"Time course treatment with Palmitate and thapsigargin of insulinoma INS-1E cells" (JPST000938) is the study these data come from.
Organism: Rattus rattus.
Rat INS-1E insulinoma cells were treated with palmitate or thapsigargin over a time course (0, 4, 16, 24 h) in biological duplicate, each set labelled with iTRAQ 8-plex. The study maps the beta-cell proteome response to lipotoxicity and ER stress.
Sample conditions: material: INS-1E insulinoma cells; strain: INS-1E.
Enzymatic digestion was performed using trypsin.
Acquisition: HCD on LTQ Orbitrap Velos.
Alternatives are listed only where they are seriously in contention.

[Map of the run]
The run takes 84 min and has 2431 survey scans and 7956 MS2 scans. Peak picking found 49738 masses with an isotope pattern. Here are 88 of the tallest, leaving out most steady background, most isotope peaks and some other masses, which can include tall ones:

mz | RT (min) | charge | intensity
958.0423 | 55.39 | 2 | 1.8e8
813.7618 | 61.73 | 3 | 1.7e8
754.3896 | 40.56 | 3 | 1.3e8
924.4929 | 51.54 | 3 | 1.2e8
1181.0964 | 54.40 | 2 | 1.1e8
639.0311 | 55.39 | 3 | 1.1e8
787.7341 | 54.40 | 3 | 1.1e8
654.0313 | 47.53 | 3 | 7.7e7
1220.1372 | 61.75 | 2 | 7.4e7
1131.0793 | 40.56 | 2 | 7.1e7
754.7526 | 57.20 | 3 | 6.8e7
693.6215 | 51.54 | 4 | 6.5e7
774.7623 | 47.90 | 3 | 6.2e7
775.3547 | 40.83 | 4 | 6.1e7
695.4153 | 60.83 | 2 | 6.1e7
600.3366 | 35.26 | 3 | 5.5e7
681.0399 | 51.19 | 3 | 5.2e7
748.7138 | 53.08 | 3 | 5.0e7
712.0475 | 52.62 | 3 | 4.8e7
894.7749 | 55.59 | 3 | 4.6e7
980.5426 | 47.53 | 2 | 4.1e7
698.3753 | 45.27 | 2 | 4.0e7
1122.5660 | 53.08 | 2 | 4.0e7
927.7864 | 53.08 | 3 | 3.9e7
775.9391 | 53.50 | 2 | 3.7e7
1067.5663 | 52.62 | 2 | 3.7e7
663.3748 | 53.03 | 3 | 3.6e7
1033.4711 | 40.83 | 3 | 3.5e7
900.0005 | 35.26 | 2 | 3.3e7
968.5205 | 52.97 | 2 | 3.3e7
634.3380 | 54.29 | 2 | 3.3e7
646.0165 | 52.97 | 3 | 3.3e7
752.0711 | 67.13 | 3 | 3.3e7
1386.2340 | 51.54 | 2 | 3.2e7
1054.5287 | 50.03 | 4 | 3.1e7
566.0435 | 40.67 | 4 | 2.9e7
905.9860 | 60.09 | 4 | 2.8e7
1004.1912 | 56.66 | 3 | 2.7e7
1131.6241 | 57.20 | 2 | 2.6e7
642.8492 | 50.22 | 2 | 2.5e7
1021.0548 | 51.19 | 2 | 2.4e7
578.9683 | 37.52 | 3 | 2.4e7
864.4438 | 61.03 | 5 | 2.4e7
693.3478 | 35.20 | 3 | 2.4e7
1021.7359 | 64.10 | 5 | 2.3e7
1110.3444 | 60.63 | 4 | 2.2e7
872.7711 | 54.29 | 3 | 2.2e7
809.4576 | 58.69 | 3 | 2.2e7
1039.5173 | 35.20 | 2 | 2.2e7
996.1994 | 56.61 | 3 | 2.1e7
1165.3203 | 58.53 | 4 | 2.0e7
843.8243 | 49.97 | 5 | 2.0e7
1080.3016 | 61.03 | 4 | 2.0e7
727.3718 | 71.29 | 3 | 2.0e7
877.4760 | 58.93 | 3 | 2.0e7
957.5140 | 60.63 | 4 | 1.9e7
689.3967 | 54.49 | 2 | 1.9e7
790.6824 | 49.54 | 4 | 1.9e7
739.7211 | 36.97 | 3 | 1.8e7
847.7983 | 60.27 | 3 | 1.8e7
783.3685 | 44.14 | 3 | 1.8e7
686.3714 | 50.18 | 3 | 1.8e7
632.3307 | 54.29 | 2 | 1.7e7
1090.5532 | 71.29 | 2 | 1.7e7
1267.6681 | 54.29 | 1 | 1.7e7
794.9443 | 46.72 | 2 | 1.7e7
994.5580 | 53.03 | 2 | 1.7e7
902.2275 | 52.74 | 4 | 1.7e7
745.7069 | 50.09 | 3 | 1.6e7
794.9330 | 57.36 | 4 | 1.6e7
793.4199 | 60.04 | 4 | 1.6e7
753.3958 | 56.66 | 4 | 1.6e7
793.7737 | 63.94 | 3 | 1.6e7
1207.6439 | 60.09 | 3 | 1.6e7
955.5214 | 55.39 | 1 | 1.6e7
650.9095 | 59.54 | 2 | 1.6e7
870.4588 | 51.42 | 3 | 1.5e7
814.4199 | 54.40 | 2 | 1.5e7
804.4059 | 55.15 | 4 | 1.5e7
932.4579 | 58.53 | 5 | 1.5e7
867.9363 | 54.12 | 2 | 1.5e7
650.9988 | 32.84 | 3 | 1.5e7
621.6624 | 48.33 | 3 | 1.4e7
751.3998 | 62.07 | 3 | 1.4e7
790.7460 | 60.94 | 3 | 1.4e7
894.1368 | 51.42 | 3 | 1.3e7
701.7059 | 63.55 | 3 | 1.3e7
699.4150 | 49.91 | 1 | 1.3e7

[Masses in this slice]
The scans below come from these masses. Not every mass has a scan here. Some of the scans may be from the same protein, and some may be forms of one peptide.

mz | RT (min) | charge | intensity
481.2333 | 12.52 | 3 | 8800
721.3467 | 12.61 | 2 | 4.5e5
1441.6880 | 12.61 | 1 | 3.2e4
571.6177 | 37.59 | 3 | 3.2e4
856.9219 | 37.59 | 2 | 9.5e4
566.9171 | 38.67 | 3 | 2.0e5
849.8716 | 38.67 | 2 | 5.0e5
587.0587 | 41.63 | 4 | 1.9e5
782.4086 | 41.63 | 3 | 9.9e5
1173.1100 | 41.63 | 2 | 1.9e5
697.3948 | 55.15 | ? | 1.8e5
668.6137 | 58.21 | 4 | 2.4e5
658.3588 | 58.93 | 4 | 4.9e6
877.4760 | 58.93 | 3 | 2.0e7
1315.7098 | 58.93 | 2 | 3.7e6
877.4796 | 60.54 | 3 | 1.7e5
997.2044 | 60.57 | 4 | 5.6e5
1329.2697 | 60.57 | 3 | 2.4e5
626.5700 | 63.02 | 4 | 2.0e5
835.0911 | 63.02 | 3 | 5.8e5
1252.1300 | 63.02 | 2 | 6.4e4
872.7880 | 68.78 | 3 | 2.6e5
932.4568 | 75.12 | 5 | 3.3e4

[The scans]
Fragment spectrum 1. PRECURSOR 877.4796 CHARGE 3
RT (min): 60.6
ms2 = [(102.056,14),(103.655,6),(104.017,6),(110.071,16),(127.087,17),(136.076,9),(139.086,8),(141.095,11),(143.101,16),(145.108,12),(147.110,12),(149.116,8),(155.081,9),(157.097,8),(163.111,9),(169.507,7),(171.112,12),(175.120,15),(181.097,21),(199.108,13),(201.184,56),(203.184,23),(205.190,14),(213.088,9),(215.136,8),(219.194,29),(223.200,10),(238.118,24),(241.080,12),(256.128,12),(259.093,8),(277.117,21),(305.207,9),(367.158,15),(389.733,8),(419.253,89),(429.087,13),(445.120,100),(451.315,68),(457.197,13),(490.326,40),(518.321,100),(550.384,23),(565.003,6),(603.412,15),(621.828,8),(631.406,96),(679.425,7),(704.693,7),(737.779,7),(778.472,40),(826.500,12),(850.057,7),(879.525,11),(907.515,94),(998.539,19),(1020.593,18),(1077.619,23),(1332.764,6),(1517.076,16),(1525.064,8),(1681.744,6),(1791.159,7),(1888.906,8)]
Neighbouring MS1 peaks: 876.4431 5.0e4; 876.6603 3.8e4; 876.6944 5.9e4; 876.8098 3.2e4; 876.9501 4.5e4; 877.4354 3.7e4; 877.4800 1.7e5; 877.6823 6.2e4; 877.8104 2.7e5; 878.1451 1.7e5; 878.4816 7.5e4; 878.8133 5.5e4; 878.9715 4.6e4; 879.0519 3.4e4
ID: [iTRAQ8plex]-NVIFEIGPTEEVGDFEVK[iTRAQ8plex]
Posterior probability: 0.99
Matched peaks: 518.321 b2, 631.406 b3, 907.515 b5, 419.253 b1, 451.315 y1, 778.472 b4, 490.326 a2, 238.118 int(GPT-H2O), 1077.619 b7, 550.384 y2, 181.097 int(PT-H2O), 277.117 int(FE), 998.539 y6, 1020.593 b6, 127.087 int(GP-CO), 603.412 a3, 102.056 immonium E, 457.197 int(PTEE), 199.108 int(PT), 241.080 int(EE-H2O), 256.128 int(GPT), 171.112 int(IG), 826.500 y4, 879.525 a5, 305.207 intact tag, 155.081 int(GP), 259.093 int(EE), 157.097 int(VG), 679.425 y3

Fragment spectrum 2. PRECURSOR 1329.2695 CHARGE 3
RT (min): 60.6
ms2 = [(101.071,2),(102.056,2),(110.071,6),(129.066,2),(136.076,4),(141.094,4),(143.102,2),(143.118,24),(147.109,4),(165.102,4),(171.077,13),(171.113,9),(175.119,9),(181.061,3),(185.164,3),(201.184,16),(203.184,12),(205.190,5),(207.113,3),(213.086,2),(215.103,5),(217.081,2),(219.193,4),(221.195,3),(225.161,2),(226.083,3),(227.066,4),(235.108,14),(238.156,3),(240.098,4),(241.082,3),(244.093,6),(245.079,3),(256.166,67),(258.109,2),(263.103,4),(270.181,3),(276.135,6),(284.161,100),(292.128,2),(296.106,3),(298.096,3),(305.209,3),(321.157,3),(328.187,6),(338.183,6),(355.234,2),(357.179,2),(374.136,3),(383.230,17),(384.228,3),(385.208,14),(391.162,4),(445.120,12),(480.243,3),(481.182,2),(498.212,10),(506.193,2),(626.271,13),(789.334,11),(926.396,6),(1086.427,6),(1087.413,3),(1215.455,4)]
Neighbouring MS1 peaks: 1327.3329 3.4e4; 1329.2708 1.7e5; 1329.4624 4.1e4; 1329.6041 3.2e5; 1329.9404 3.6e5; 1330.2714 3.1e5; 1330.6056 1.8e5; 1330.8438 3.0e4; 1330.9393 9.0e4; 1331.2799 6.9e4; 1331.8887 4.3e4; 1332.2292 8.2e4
ID: [Acetyl]-AGLVDFQDEEQVK[iTRAQ8plex]SFLENM[Oxidation]EVEC[Carbamidomethyl]HYQC[Carbamidomethyl]YR
Posterior probability: 0.90
Matched peaks: 284.161 b3, 256.166 a3, 143.118 int(GL-CO), 383.230 b4, 235.108 int(SF), 385.208 int(GLVD), 626.271 y4, 171.077 b2, 789.334 y5, 498.212 y3, 171.113 int(GL), 175.119 y1, 110.071 immonium H, 328.187 int(LVD), 244.093 int(QD), 1086.427 y7, 926.396 y6, 276.135 int(FQ), 338.183 y2, 215.103 int(VD), 136.076 immonium Y, 391.162 int(DFQ), 263.103 int(DF), 227.066 int(DE-H2O), 240.098 int(EQ-H2O), 321.157 y2-NH3, 480.243 b5-H2O, 245.079 int(DE), 270.181 int(GLV), 305.209 intact tag, 207.113 int(SF-CO), 298.096 int(C[Carbamidomethyl]H), 384.228 b4+i, 1087.413 y7+i, 258.109 int(EQ), 506.193 int(DFQD), 101.071 immonium Q, 355.234 a4, 102.056 immonium E, 481.182 y3-NH3, 217.081 int(DE-CO), 292.128 int(YQ), 357.179 int(EQV)

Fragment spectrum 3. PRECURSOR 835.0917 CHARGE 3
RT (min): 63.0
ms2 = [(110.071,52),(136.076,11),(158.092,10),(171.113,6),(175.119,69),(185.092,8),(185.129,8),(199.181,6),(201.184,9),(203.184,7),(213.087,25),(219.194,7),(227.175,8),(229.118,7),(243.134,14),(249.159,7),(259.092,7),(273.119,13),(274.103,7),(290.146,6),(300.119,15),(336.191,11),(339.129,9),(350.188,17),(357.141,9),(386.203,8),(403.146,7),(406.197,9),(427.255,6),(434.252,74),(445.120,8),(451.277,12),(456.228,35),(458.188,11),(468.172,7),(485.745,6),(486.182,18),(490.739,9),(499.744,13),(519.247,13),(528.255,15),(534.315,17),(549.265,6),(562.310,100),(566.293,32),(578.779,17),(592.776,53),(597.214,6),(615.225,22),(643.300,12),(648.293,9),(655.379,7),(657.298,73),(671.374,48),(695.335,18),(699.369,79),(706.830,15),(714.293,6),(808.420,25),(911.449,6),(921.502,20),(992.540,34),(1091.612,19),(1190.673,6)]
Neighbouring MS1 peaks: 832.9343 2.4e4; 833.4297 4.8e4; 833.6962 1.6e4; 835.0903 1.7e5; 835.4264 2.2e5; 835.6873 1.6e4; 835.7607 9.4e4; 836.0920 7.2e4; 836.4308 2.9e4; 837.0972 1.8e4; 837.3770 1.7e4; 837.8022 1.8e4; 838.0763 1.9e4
ID: [iTRAQ8plex]-EQHPDSGEEVVALLEYLDR
Posterior probability: 0.99
Matched peaks: 562.310 b2, 699.369 b3, 434.252 b1, 657.298 b9²⁺, 175.119 y1, 592.776 b8²⁺, 110.071 immonium H, 671.374 a3, 456.228 b5²⁺, 992.540 y8, 566.293 y4, 213.087 int(PD), 808.420 y6, 615.225 int(PDSGEE), 921.502 y7, 1091.612 y9, 695.335 y5, 486.182 int(PDSGE), 534.315 a2, 350.188 b3²⁺, 528.255 b7²⁺, 706.830 b10²⁺, 300.119 int(PDS), 243.134 int(LE), 273.119 y2-NH3, 519.247 b7-H2O²⁺, 499.744 b6²⁺, 136.076 immonium Y, 158.092 y1-NH3, 490.739 b6-H2O²⁺, 648.293 b9-H2O²⁺, 357.141 int(PDSG), 406.197 int(LEY), 185.092 int(PD-CO), 185.129 int(AL), 227.175 int(LL), 386.203 y3-NH3, 259.092 int(EE), 274.103 int(SGE), 229.118 int(EV), 403.146 int(SGEE), 199.181 int(LL-CO), 1190.673 y10, 290.146 y2, 911.449 b5, 171.113 int(VA), 549.265 y4-NH3, 427.255 int(ALLE)

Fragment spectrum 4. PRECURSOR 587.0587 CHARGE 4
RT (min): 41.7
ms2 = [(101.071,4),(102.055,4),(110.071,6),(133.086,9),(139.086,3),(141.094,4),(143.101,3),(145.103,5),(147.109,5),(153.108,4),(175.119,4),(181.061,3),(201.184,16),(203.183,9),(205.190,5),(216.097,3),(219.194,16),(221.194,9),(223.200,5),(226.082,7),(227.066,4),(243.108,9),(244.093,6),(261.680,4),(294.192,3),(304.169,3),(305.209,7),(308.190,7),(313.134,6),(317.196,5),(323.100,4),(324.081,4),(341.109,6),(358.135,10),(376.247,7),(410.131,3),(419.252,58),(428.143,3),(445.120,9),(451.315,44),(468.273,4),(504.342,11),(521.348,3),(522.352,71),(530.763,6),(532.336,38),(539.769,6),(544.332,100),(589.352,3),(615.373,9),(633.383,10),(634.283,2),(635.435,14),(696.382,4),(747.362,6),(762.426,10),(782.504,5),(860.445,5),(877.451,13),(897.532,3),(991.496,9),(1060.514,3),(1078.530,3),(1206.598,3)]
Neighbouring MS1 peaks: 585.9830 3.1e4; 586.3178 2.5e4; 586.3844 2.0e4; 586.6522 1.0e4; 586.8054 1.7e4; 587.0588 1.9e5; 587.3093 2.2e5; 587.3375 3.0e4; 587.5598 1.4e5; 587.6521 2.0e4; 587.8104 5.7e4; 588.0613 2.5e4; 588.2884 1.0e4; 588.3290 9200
ID: [iTRAQ8plex]-NLTEDNSQNQDFIAK[iTRAQ8plex]
Posterior probability: 0.99
Matched peaks: 522.352 y2, 419.252 b1, 451.315 y1, 532.336 b2, 635.435 y3, 877.451 b5, 504.342 a2, 762.426 b4, 358.135 int(NQD), 633.383 b3, 991.496 b6, 615.373 b3-H2O, 243.108 int(QN), 305.209 intact tag, 244.093 int(QD), 782.504 y4, 102.055 immonium E, 261.680 y2²⁺, 101.071 immonium Q, 897.532 y5, 216.097 int(SQ), 1078.530 b7, 1060.514 b7-H2O

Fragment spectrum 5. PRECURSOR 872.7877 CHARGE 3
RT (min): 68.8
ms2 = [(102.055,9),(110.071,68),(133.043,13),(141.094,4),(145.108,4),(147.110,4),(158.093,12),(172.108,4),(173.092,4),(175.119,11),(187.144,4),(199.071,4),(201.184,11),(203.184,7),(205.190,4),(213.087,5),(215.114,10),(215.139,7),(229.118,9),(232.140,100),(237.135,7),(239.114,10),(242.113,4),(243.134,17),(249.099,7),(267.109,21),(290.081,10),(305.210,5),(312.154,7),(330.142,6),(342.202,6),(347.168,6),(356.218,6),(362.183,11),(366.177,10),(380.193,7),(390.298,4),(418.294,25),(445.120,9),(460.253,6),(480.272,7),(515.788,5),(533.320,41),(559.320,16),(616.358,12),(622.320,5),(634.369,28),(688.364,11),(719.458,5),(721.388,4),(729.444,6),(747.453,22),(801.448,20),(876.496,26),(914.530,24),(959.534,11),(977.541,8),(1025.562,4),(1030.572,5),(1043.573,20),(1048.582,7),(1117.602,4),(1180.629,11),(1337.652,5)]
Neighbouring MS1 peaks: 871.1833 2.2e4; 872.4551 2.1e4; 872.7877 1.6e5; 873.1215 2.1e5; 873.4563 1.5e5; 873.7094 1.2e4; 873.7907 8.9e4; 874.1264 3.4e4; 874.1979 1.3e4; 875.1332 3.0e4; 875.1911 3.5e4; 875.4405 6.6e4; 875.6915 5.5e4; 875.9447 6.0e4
ID: [iTRAQ8plex]-LDTLETAC[Carbamidomethyl]EVHEILEVLDGR
Posterior probability: 0.99
Matched peaks: 232.140 y2, 110.071 immonium H, 533.320 b2, 634.369 b3, 876.496 b5, 418.294 b1, 914.530 y8, 747.453 b4, 267.109 int(HE), 1043.573 y9, 801.448 y7, 243.134 int(LE), 559.320 y5, 133.043 immonium C(cam), 616.358 b3-H2O, 158.093 y1-NH3, 1180.629 y10, 362.183 int(HEI-H2O), 959.534 b6-H2O, 688.364 y6, 175.119 y1, 290.081 int(C[Carbamidomethyl]E), 239.114 int(HE-CO), 366.177 int(EVH), 215.114 y2-NH3, 102.055 immonium E, 229.118 int(EV), 977.541 b6, 1048.582 b7, 215.139 int(TL), 380.193 int(HEI), 249.099 int(HE-H2O), 237.135 int(VH), 342.202 int(LEV), 330.142 y3-NH3, 347.168 y3, 460.253 y4, 729.444 b4-H2O, 356.218 int(EIL), 305.210 intact tag, 719.458 a4, 1030.572 b7-H2O, 1337.652 b9, 1025.562 y9-H2O, 390.298 a1, 173.092 int(TA), 187.144 int(TL-CO)

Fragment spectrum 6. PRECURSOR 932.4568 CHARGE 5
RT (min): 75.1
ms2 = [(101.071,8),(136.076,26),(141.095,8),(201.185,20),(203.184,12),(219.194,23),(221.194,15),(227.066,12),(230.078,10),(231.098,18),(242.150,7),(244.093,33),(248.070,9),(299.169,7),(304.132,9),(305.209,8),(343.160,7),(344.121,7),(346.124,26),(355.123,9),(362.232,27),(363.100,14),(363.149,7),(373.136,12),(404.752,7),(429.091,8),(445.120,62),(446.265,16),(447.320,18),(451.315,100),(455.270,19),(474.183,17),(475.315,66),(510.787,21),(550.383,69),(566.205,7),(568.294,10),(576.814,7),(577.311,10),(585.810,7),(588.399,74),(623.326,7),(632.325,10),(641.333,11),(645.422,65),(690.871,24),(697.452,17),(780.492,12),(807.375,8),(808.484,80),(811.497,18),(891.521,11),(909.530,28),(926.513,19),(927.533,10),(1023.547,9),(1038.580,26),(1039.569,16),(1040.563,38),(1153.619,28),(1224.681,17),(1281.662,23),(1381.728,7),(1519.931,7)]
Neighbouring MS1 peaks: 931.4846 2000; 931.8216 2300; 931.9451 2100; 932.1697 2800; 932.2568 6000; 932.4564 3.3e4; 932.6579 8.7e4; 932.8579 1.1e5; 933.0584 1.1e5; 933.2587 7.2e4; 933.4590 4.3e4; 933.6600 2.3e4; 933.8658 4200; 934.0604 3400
ID: [iTRAQ8plex]-GILGYTEDQVVSC[Carbamidomethyl]DFNSNSHSSTFDAGAGIALNDNFVK[iTRAQ8plex]
Posterior probability: 0.90
Matched peaks: 451.315 y1, 808.484 b5, 588.399 b3, 550.383 y2, 475.315 b2, 645.422 b4, 1040.563 y6, 244.093 int(DQ), 909.530 b6, 362.232 b1, 1038.580 b7, 136.076 immonium Y, 346.124 int(TED), 1281.662 b9, 926.513 y5, 811.497 y4, 231.098 int(TE), 447.320 a2, 697.452 y3, 1224.681 y8, 474.183 int(TEDQ), 1039.569 b7+i, 363.100 int(SC[Carbamidomethyl]D), 780.492 a5, 373.136 int(EDQ), 891.521 b6-H2O, 230.078 int(ND), 1023.547 y6-NH3, 248.070 int(SC[Carbamidomethyl]), 355.123 int(EDQ-H2O), 101.071 immonium Q, 305.209 intact tag, 343.160 int(DQV), 299.169 int(ALN), 242.150 int(AGI), 344.121 int(NDN)

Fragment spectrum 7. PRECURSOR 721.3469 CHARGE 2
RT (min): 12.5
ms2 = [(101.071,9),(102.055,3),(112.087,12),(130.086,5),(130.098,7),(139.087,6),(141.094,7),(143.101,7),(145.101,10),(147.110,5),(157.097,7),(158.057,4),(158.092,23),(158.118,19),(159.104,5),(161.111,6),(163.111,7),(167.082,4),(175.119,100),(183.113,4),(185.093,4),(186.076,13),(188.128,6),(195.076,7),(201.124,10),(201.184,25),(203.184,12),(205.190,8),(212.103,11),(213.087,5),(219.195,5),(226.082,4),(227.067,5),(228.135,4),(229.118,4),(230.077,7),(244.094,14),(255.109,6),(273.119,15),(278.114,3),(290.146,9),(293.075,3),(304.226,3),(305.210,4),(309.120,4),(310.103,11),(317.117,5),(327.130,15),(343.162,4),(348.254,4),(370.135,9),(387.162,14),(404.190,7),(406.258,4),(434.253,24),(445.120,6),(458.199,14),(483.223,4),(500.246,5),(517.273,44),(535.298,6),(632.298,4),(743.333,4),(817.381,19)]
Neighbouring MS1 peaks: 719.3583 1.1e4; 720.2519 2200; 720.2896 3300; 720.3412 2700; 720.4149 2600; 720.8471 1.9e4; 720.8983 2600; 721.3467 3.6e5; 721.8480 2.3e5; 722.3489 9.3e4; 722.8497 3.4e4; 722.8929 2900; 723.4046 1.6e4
ID: [iTRAQ8plex]-ETM[Oxidation]QDLNDR
Posterior probability: 0.99
Matched peaks: 175.119 y1, 517.273 y4, 434.253 b1, 158.092 y1-NH3, 273.119 y2-NH3, 387.162 y3-NH3, 112.087 immonium R-NH3, 290.146 y2, 101.071 immonium Q, 404.190 y3, 535.298 b2, 500.246 y4-NH3, 743.333 y6-NH3, 406.258 a1, 343.162 int(DLN), 305.210 intact tag, 632.298 y5, 102.055 immonium E

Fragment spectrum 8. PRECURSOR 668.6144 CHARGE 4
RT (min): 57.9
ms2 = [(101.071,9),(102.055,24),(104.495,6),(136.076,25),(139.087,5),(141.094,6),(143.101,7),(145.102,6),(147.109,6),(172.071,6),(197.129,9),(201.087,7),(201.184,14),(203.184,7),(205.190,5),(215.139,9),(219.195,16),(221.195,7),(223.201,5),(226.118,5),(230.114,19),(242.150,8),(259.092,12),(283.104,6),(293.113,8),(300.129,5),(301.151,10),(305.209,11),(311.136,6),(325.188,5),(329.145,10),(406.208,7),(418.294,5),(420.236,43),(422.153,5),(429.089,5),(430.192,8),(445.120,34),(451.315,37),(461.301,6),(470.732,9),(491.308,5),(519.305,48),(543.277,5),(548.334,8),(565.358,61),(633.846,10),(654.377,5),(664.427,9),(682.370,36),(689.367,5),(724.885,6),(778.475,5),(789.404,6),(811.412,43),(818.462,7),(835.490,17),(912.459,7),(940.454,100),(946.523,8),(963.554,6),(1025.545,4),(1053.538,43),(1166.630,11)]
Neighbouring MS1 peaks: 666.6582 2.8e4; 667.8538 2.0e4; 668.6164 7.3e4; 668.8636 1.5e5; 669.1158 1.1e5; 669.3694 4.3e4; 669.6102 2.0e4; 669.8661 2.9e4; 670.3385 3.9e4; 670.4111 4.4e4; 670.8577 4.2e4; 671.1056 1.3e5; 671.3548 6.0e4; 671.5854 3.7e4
ID: [iTRAQ8plex]-DVYEELLTQAEIQGNVNK[iTRAQ8plex]
Posterior probability: 0.99
Matched peaks: 940.454 b5, 565.358 y2, 519.305 b2, 811.412 b4, 1053.538 b6, 420.236 b1, 451.315 y1, 682.370 b3, 136.076 immonium Y, 102.055 immonium E, 230.114 int(TQ), 835.490 y5, 259.092 int(EE), 1166.630 b7, 305.209 intact tag, 301.151 int(TQA), 329.145 int(QAE), 215.139 int(LT), 664.427 y3, 101.071 immonium Q, 197.129 int(LT-H2O), 430.192 int(TQAE), 242.150 int(IQ), 946.523 y6-NH3, 293.113 int(YE), 548.334 y2-NH3, 201.087 int(AE), 818.462 y5-NH3, 912.459 a5, 963.554 y6, 172.071 int(GN), 311.136 int(QAE-H2O), 491.308 a2, 422.153 int(YEE), 654.377 a3, 778.475 y4, 300.129 int(QGN), 1025.545 a6

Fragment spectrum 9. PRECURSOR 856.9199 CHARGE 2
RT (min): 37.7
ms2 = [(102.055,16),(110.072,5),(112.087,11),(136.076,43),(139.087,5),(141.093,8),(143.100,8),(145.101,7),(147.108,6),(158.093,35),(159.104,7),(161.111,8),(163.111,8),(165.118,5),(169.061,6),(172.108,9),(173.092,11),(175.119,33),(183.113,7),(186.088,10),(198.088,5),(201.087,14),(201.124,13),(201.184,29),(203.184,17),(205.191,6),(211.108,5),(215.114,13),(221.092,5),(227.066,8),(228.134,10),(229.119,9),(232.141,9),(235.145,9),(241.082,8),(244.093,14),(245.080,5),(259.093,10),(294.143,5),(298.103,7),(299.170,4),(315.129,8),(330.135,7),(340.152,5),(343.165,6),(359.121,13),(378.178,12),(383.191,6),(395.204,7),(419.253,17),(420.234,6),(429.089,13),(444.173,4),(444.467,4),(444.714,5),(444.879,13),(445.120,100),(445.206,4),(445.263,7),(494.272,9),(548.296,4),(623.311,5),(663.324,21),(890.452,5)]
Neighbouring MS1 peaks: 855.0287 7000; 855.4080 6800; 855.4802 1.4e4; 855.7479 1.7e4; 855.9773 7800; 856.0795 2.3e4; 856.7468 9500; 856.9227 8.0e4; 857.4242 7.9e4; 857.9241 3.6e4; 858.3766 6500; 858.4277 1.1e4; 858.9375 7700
ID: [iTRAQ8plex]-NEDLNAEEVYGR
Posterior probability: 0.99
Matched peaks: 136.076 immonium Y, 158.093 y1-NH3, 175.119 y1, 663.324 b3, 419.253 b1, 102.055 immonium E, 215.114 y2-NH3, 378.178 y3-NH3, 112.087 immonium R-NH3, 232.141 y2, 494.272 y4, 315.129 int(NAE), 395.204 y3, 330.135 int(AEE), 343.165 int(DLN), 623.311 y5, 890.452 b5, 548.296 b2, 299.170 int(LNA), 444.173 int(NAEE)

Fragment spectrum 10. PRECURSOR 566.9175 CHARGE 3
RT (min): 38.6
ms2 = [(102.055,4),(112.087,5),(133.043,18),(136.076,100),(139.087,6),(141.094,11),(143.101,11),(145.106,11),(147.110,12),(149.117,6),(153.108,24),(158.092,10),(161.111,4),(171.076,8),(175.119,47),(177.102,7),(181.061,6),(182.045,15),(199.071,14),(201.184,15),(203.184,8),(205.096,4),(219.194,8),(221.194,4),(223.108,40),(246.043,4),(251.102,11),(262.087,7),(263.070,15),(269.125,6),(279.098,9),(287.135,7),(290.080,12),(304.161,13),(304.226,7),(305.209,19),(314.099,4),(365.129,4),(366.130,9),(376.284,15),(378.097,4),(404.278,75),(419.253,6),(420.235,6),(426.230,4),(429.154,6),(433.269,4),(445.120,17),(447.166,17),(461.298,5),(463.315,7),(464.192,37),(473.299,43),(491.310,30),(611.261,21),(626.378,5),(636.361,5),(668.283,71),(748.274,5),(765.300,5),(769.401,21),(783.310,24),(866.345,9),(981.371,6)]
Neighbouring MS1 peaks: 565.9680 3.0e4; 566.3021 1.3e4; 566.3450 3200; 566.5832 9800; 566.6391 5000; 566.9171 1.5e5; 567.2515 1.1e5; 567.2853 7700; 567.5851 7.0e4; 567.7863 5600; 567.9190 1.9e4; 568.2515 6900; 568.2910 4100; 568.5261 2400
ID: [iTRAQ8plex]-VSYDM[Oxidation]DGFC[Carbamidomethyl]ER
Posterior probability: 0.99
Matched peaks: 136.076 immonium Y, 404.278 b1, 668.283 y5, 175.119 y1, 473.299 b2-H2O, 223.108 int(SY-CO), 464.192 y3, 491.310 b2, 783.310 y6, 769.401 b4, 611.261 y4, 305.209 intact tag, 133.043 immonium C(cam), 447.166 y3-NH3, 263.070 int(DM[Oxidation]), 376.284 a1, 304.161 y2, 290.080 int(C[Carbamidomethyl]E), 251.102 int(SY), 158.092 y1-NH3, 366.130 int(SYD), 279.098 int(YD), 866.345 y7-CH4SO, 262.087 int(C[Carbamidomethyl]E-CO), 463.315 a2, 177.102 int(GF-CO), 287.135 y2-NH3, 981.371 y8-CH4SO, 636.361 b3-H2O, 112.087 immonium R-NH3, 626.378 a3, 765.300 y6-H2O, 205.096 int(GF), 365.129 int(GFC[Carbamidomethyl]), 378.097 int(DM[Oxidation]D), 102.055 immonium E

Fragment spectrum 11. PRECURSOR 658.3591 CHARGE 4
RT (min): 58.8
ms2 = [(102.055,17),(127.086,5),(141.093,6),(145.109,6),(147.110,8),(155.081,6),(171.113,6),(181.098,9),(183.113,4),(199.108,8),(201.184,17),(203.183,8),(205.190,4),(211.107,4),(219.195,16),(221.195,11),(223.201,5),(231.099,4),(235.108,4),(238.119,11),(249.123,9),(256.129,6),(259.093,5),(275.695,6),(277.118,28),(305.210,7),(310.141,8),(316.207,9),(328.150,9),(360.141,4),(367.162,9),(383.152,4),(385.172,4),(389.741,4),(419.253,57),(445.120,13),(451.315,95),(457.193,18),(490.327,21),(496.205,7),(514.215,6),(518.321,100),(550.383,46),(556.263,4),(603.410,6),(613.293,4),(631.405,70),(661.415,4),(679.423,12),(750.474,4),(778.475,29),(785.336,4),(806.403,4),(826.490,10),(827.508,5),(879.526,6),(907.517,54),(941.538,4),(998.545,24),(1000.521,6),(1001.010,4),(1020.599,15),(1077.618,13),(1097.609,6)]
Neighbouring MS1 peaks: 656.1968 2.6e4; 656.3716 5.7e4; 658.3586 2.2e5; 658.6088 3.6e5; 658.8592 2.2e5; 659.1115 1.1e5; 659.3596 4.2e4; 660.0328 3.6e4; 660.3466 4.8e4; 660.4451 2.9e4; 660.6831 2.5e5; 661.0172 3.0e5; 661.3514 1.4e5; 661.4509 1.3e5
Same neutral mass as scan 1, in a different charge state, but 2 min earlier. The peaks in common include scan 1's b5, b6, b7, y1, y2, y3, y4 and y6.
ID: [iTRAQ8plex]-NVIFEIGPTEEVGDFEVK[iTRAQ8plex]
Posterior probability: 0.99
Matched peaks: 518.321 b2, 451.315 y1, 631.405 b3, 419.253 b1, 907.517 b5, 550.383 y2, 778.475 b4, 277.118 int(FE), 998.545 y6, 490.327 a2, 457.193 int(PTEE), 102.055 immonium E, 1020.599 b6, 1077.618 b7, 679.423 y3, 238.119 int(GPT-H2O), 826.490 y4, 328.150 int(PTE), 181.098 int(PT-H2O), 249.123 int(FE-CO), 310.141 int(PTE-H2O), 199.108 int(PT), 305.210 intact tag, 1097.609 y7, 256.129 int(GPT), 603.410 a3, 155.081 int(GP), 275.695 y2²⁺, 171.113 int(IG), 879.526 a5, 259.093 int(EE), 127.086 int(GP-CO), 827.508 y4+i, 661.415 y3-H2O, 385.172 int(GPTE), 750.474 a4, 231.099 int(TE), 556.263 int(PTEEV), 360.141 int(TEE)

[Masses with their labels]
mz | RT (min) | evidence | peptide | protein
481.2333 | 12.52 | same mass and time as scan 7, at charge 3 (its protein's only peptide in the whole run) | [iTRAQ8plex]-ETM[Oxidation]QDLNDR | Krt18 (or a close relative) (rests on one peptide)
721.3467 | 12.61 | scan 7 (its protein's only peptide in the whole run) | [iTRAQ8plex]-ETM[Oxidation]QDLNDR | Krt18 (or a close relative) (rests on one peptide)
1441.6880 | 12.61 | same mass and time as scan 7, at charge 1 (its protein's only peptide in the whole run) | [iTRAQ8plex]-ETM[Oxidation]QDLNDR | Krt18 (or a close relative) (rests on one peptide)
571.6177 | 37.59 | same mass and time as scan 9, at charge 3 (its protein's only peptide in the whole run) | [iTRAQ8plex]-NEDLNAEEVYGR | Cyp51a1 (rests on one peptide)
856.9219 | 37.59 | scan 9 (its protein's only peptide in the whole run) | [iTRAQ8plex]-NEDLNAEEVYGR | Cyp51a1 (rests on one peptide)
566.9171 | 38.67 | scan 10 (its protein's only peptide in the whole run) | [iTRAQ8plex]-VSYDM[Oxidation]DGFC[Carbamidomethyl]ER | Myo1e (rests on one peptide)
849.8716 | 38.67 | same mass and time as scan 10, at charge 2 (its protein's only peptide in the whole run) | [iTRAQ8plex]-VSYDM[Oxidation]DGFC[Carbamidomethyl]ER | Myo1e (rests on one peptide)
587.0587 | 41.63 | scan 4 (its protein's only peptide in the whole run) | [iTRAQ8plex]-NLTEDNSQNQDFIAK[iTRAQ8plex] | Atxn10 (rests on one peptide)
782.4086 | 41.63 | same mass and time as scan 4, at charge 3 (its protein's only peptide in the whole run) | [iTRAQ8plex]-NLTEDNSQNQDFIAK[iTRAQ8plex] | Atxn10 (rests on one peptide)
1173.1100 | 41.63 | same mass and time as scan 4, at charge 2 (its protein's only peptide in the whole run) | [iTRAQ8plex]-NLTEDNSQNQDFIAK[iTRAQ8plex] | Atxn10 (rests on one peptide)
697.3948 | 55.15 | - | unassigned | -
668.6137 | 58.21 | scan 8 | [iTRAQ8plex]-DVYEELLTQAEIQGNVNK[iTRAQ8plex] | Iqgap1
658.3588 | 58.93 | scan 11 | [iTRAQ8plex]-NVIFEIGPTEEVGDFEVK[iTRAQ8plex] | Iqgap1
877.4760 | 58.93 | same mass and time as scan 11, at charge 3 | [iTRAQ8plex]-NVIFEIGPTEEVGDFEVK[iTRAQ8plex] | Iqgap1
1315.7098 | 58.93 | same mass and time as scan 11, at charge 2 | [iTRAQ8plex]-NVIFEIGPTEEVGDFEVK[iTRAQ8plex] | Iqgap1
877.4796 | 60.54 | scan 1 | [iTRAQ8plex]-NVIFEIGPTEEVGDFEVK[iTRAQ8plex] | Iqgap1
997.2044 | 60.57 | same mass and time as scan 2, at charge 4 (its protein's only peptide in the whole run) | [Acetyl]-AGLVDFQDEEQVK[iTRAQ8plex]SFLENM[Oxidation]EVEC[Carbamidomethyl]HYQC[Carbamidomethyl]YR | Coa7 (rests on one peptide)
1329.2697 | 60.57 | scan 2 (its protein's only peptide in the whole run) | [Acetyl]-AGLVDFQDEEQVK[iTRAQ8plex]SFLENM[Oxidation]EVEC[Carbamidomethyl]HYQC[Carbamidomethyl]YR | Coa7 (rests on one peptide)
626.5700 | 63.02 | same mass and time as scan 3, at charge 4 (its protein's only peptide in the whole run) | [iTRAQ8plex]-EQHPDSGEEVVALLEYLDR | Zkscan3 (rests on one peptide)
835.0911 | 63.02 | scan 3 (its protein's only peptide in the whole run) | [iTRAQ8plex]-EQHPDSGEEVVALLEYLDR | Zkscan3 (rests on one peptide)
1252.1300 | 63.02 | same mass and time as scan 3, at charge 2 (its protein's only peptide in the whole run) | [iTRAQ8plex]-EQHPDSGEEVVALLEYLDR | Zkscan3 (rests on one peptide)
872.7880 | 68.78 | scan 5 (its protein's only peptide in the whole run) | [iTRAQ8plex]-LDTLETAC[Carbamidomethyl]EVHEILEVLDGR | Cc2d1a (rests on one peptide)
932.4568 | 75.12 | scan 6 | [iTRAQ8plex]-GILGYTEDQVVSC[Carbamidomethyl]DFNSNSHSSTFDAGAGIALNDNFVK[iTRAQ8plex] | Gapdh

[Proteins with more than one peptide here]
- Scans 1, 8 and 11: 2 peptides of IQ motif containing GTPase activating protein 1 (Iqgap1, A0A8I6AJK7, Rattus norvegicus). These scans cover residues 404-421 and 1706-1723 of its 1776 residues.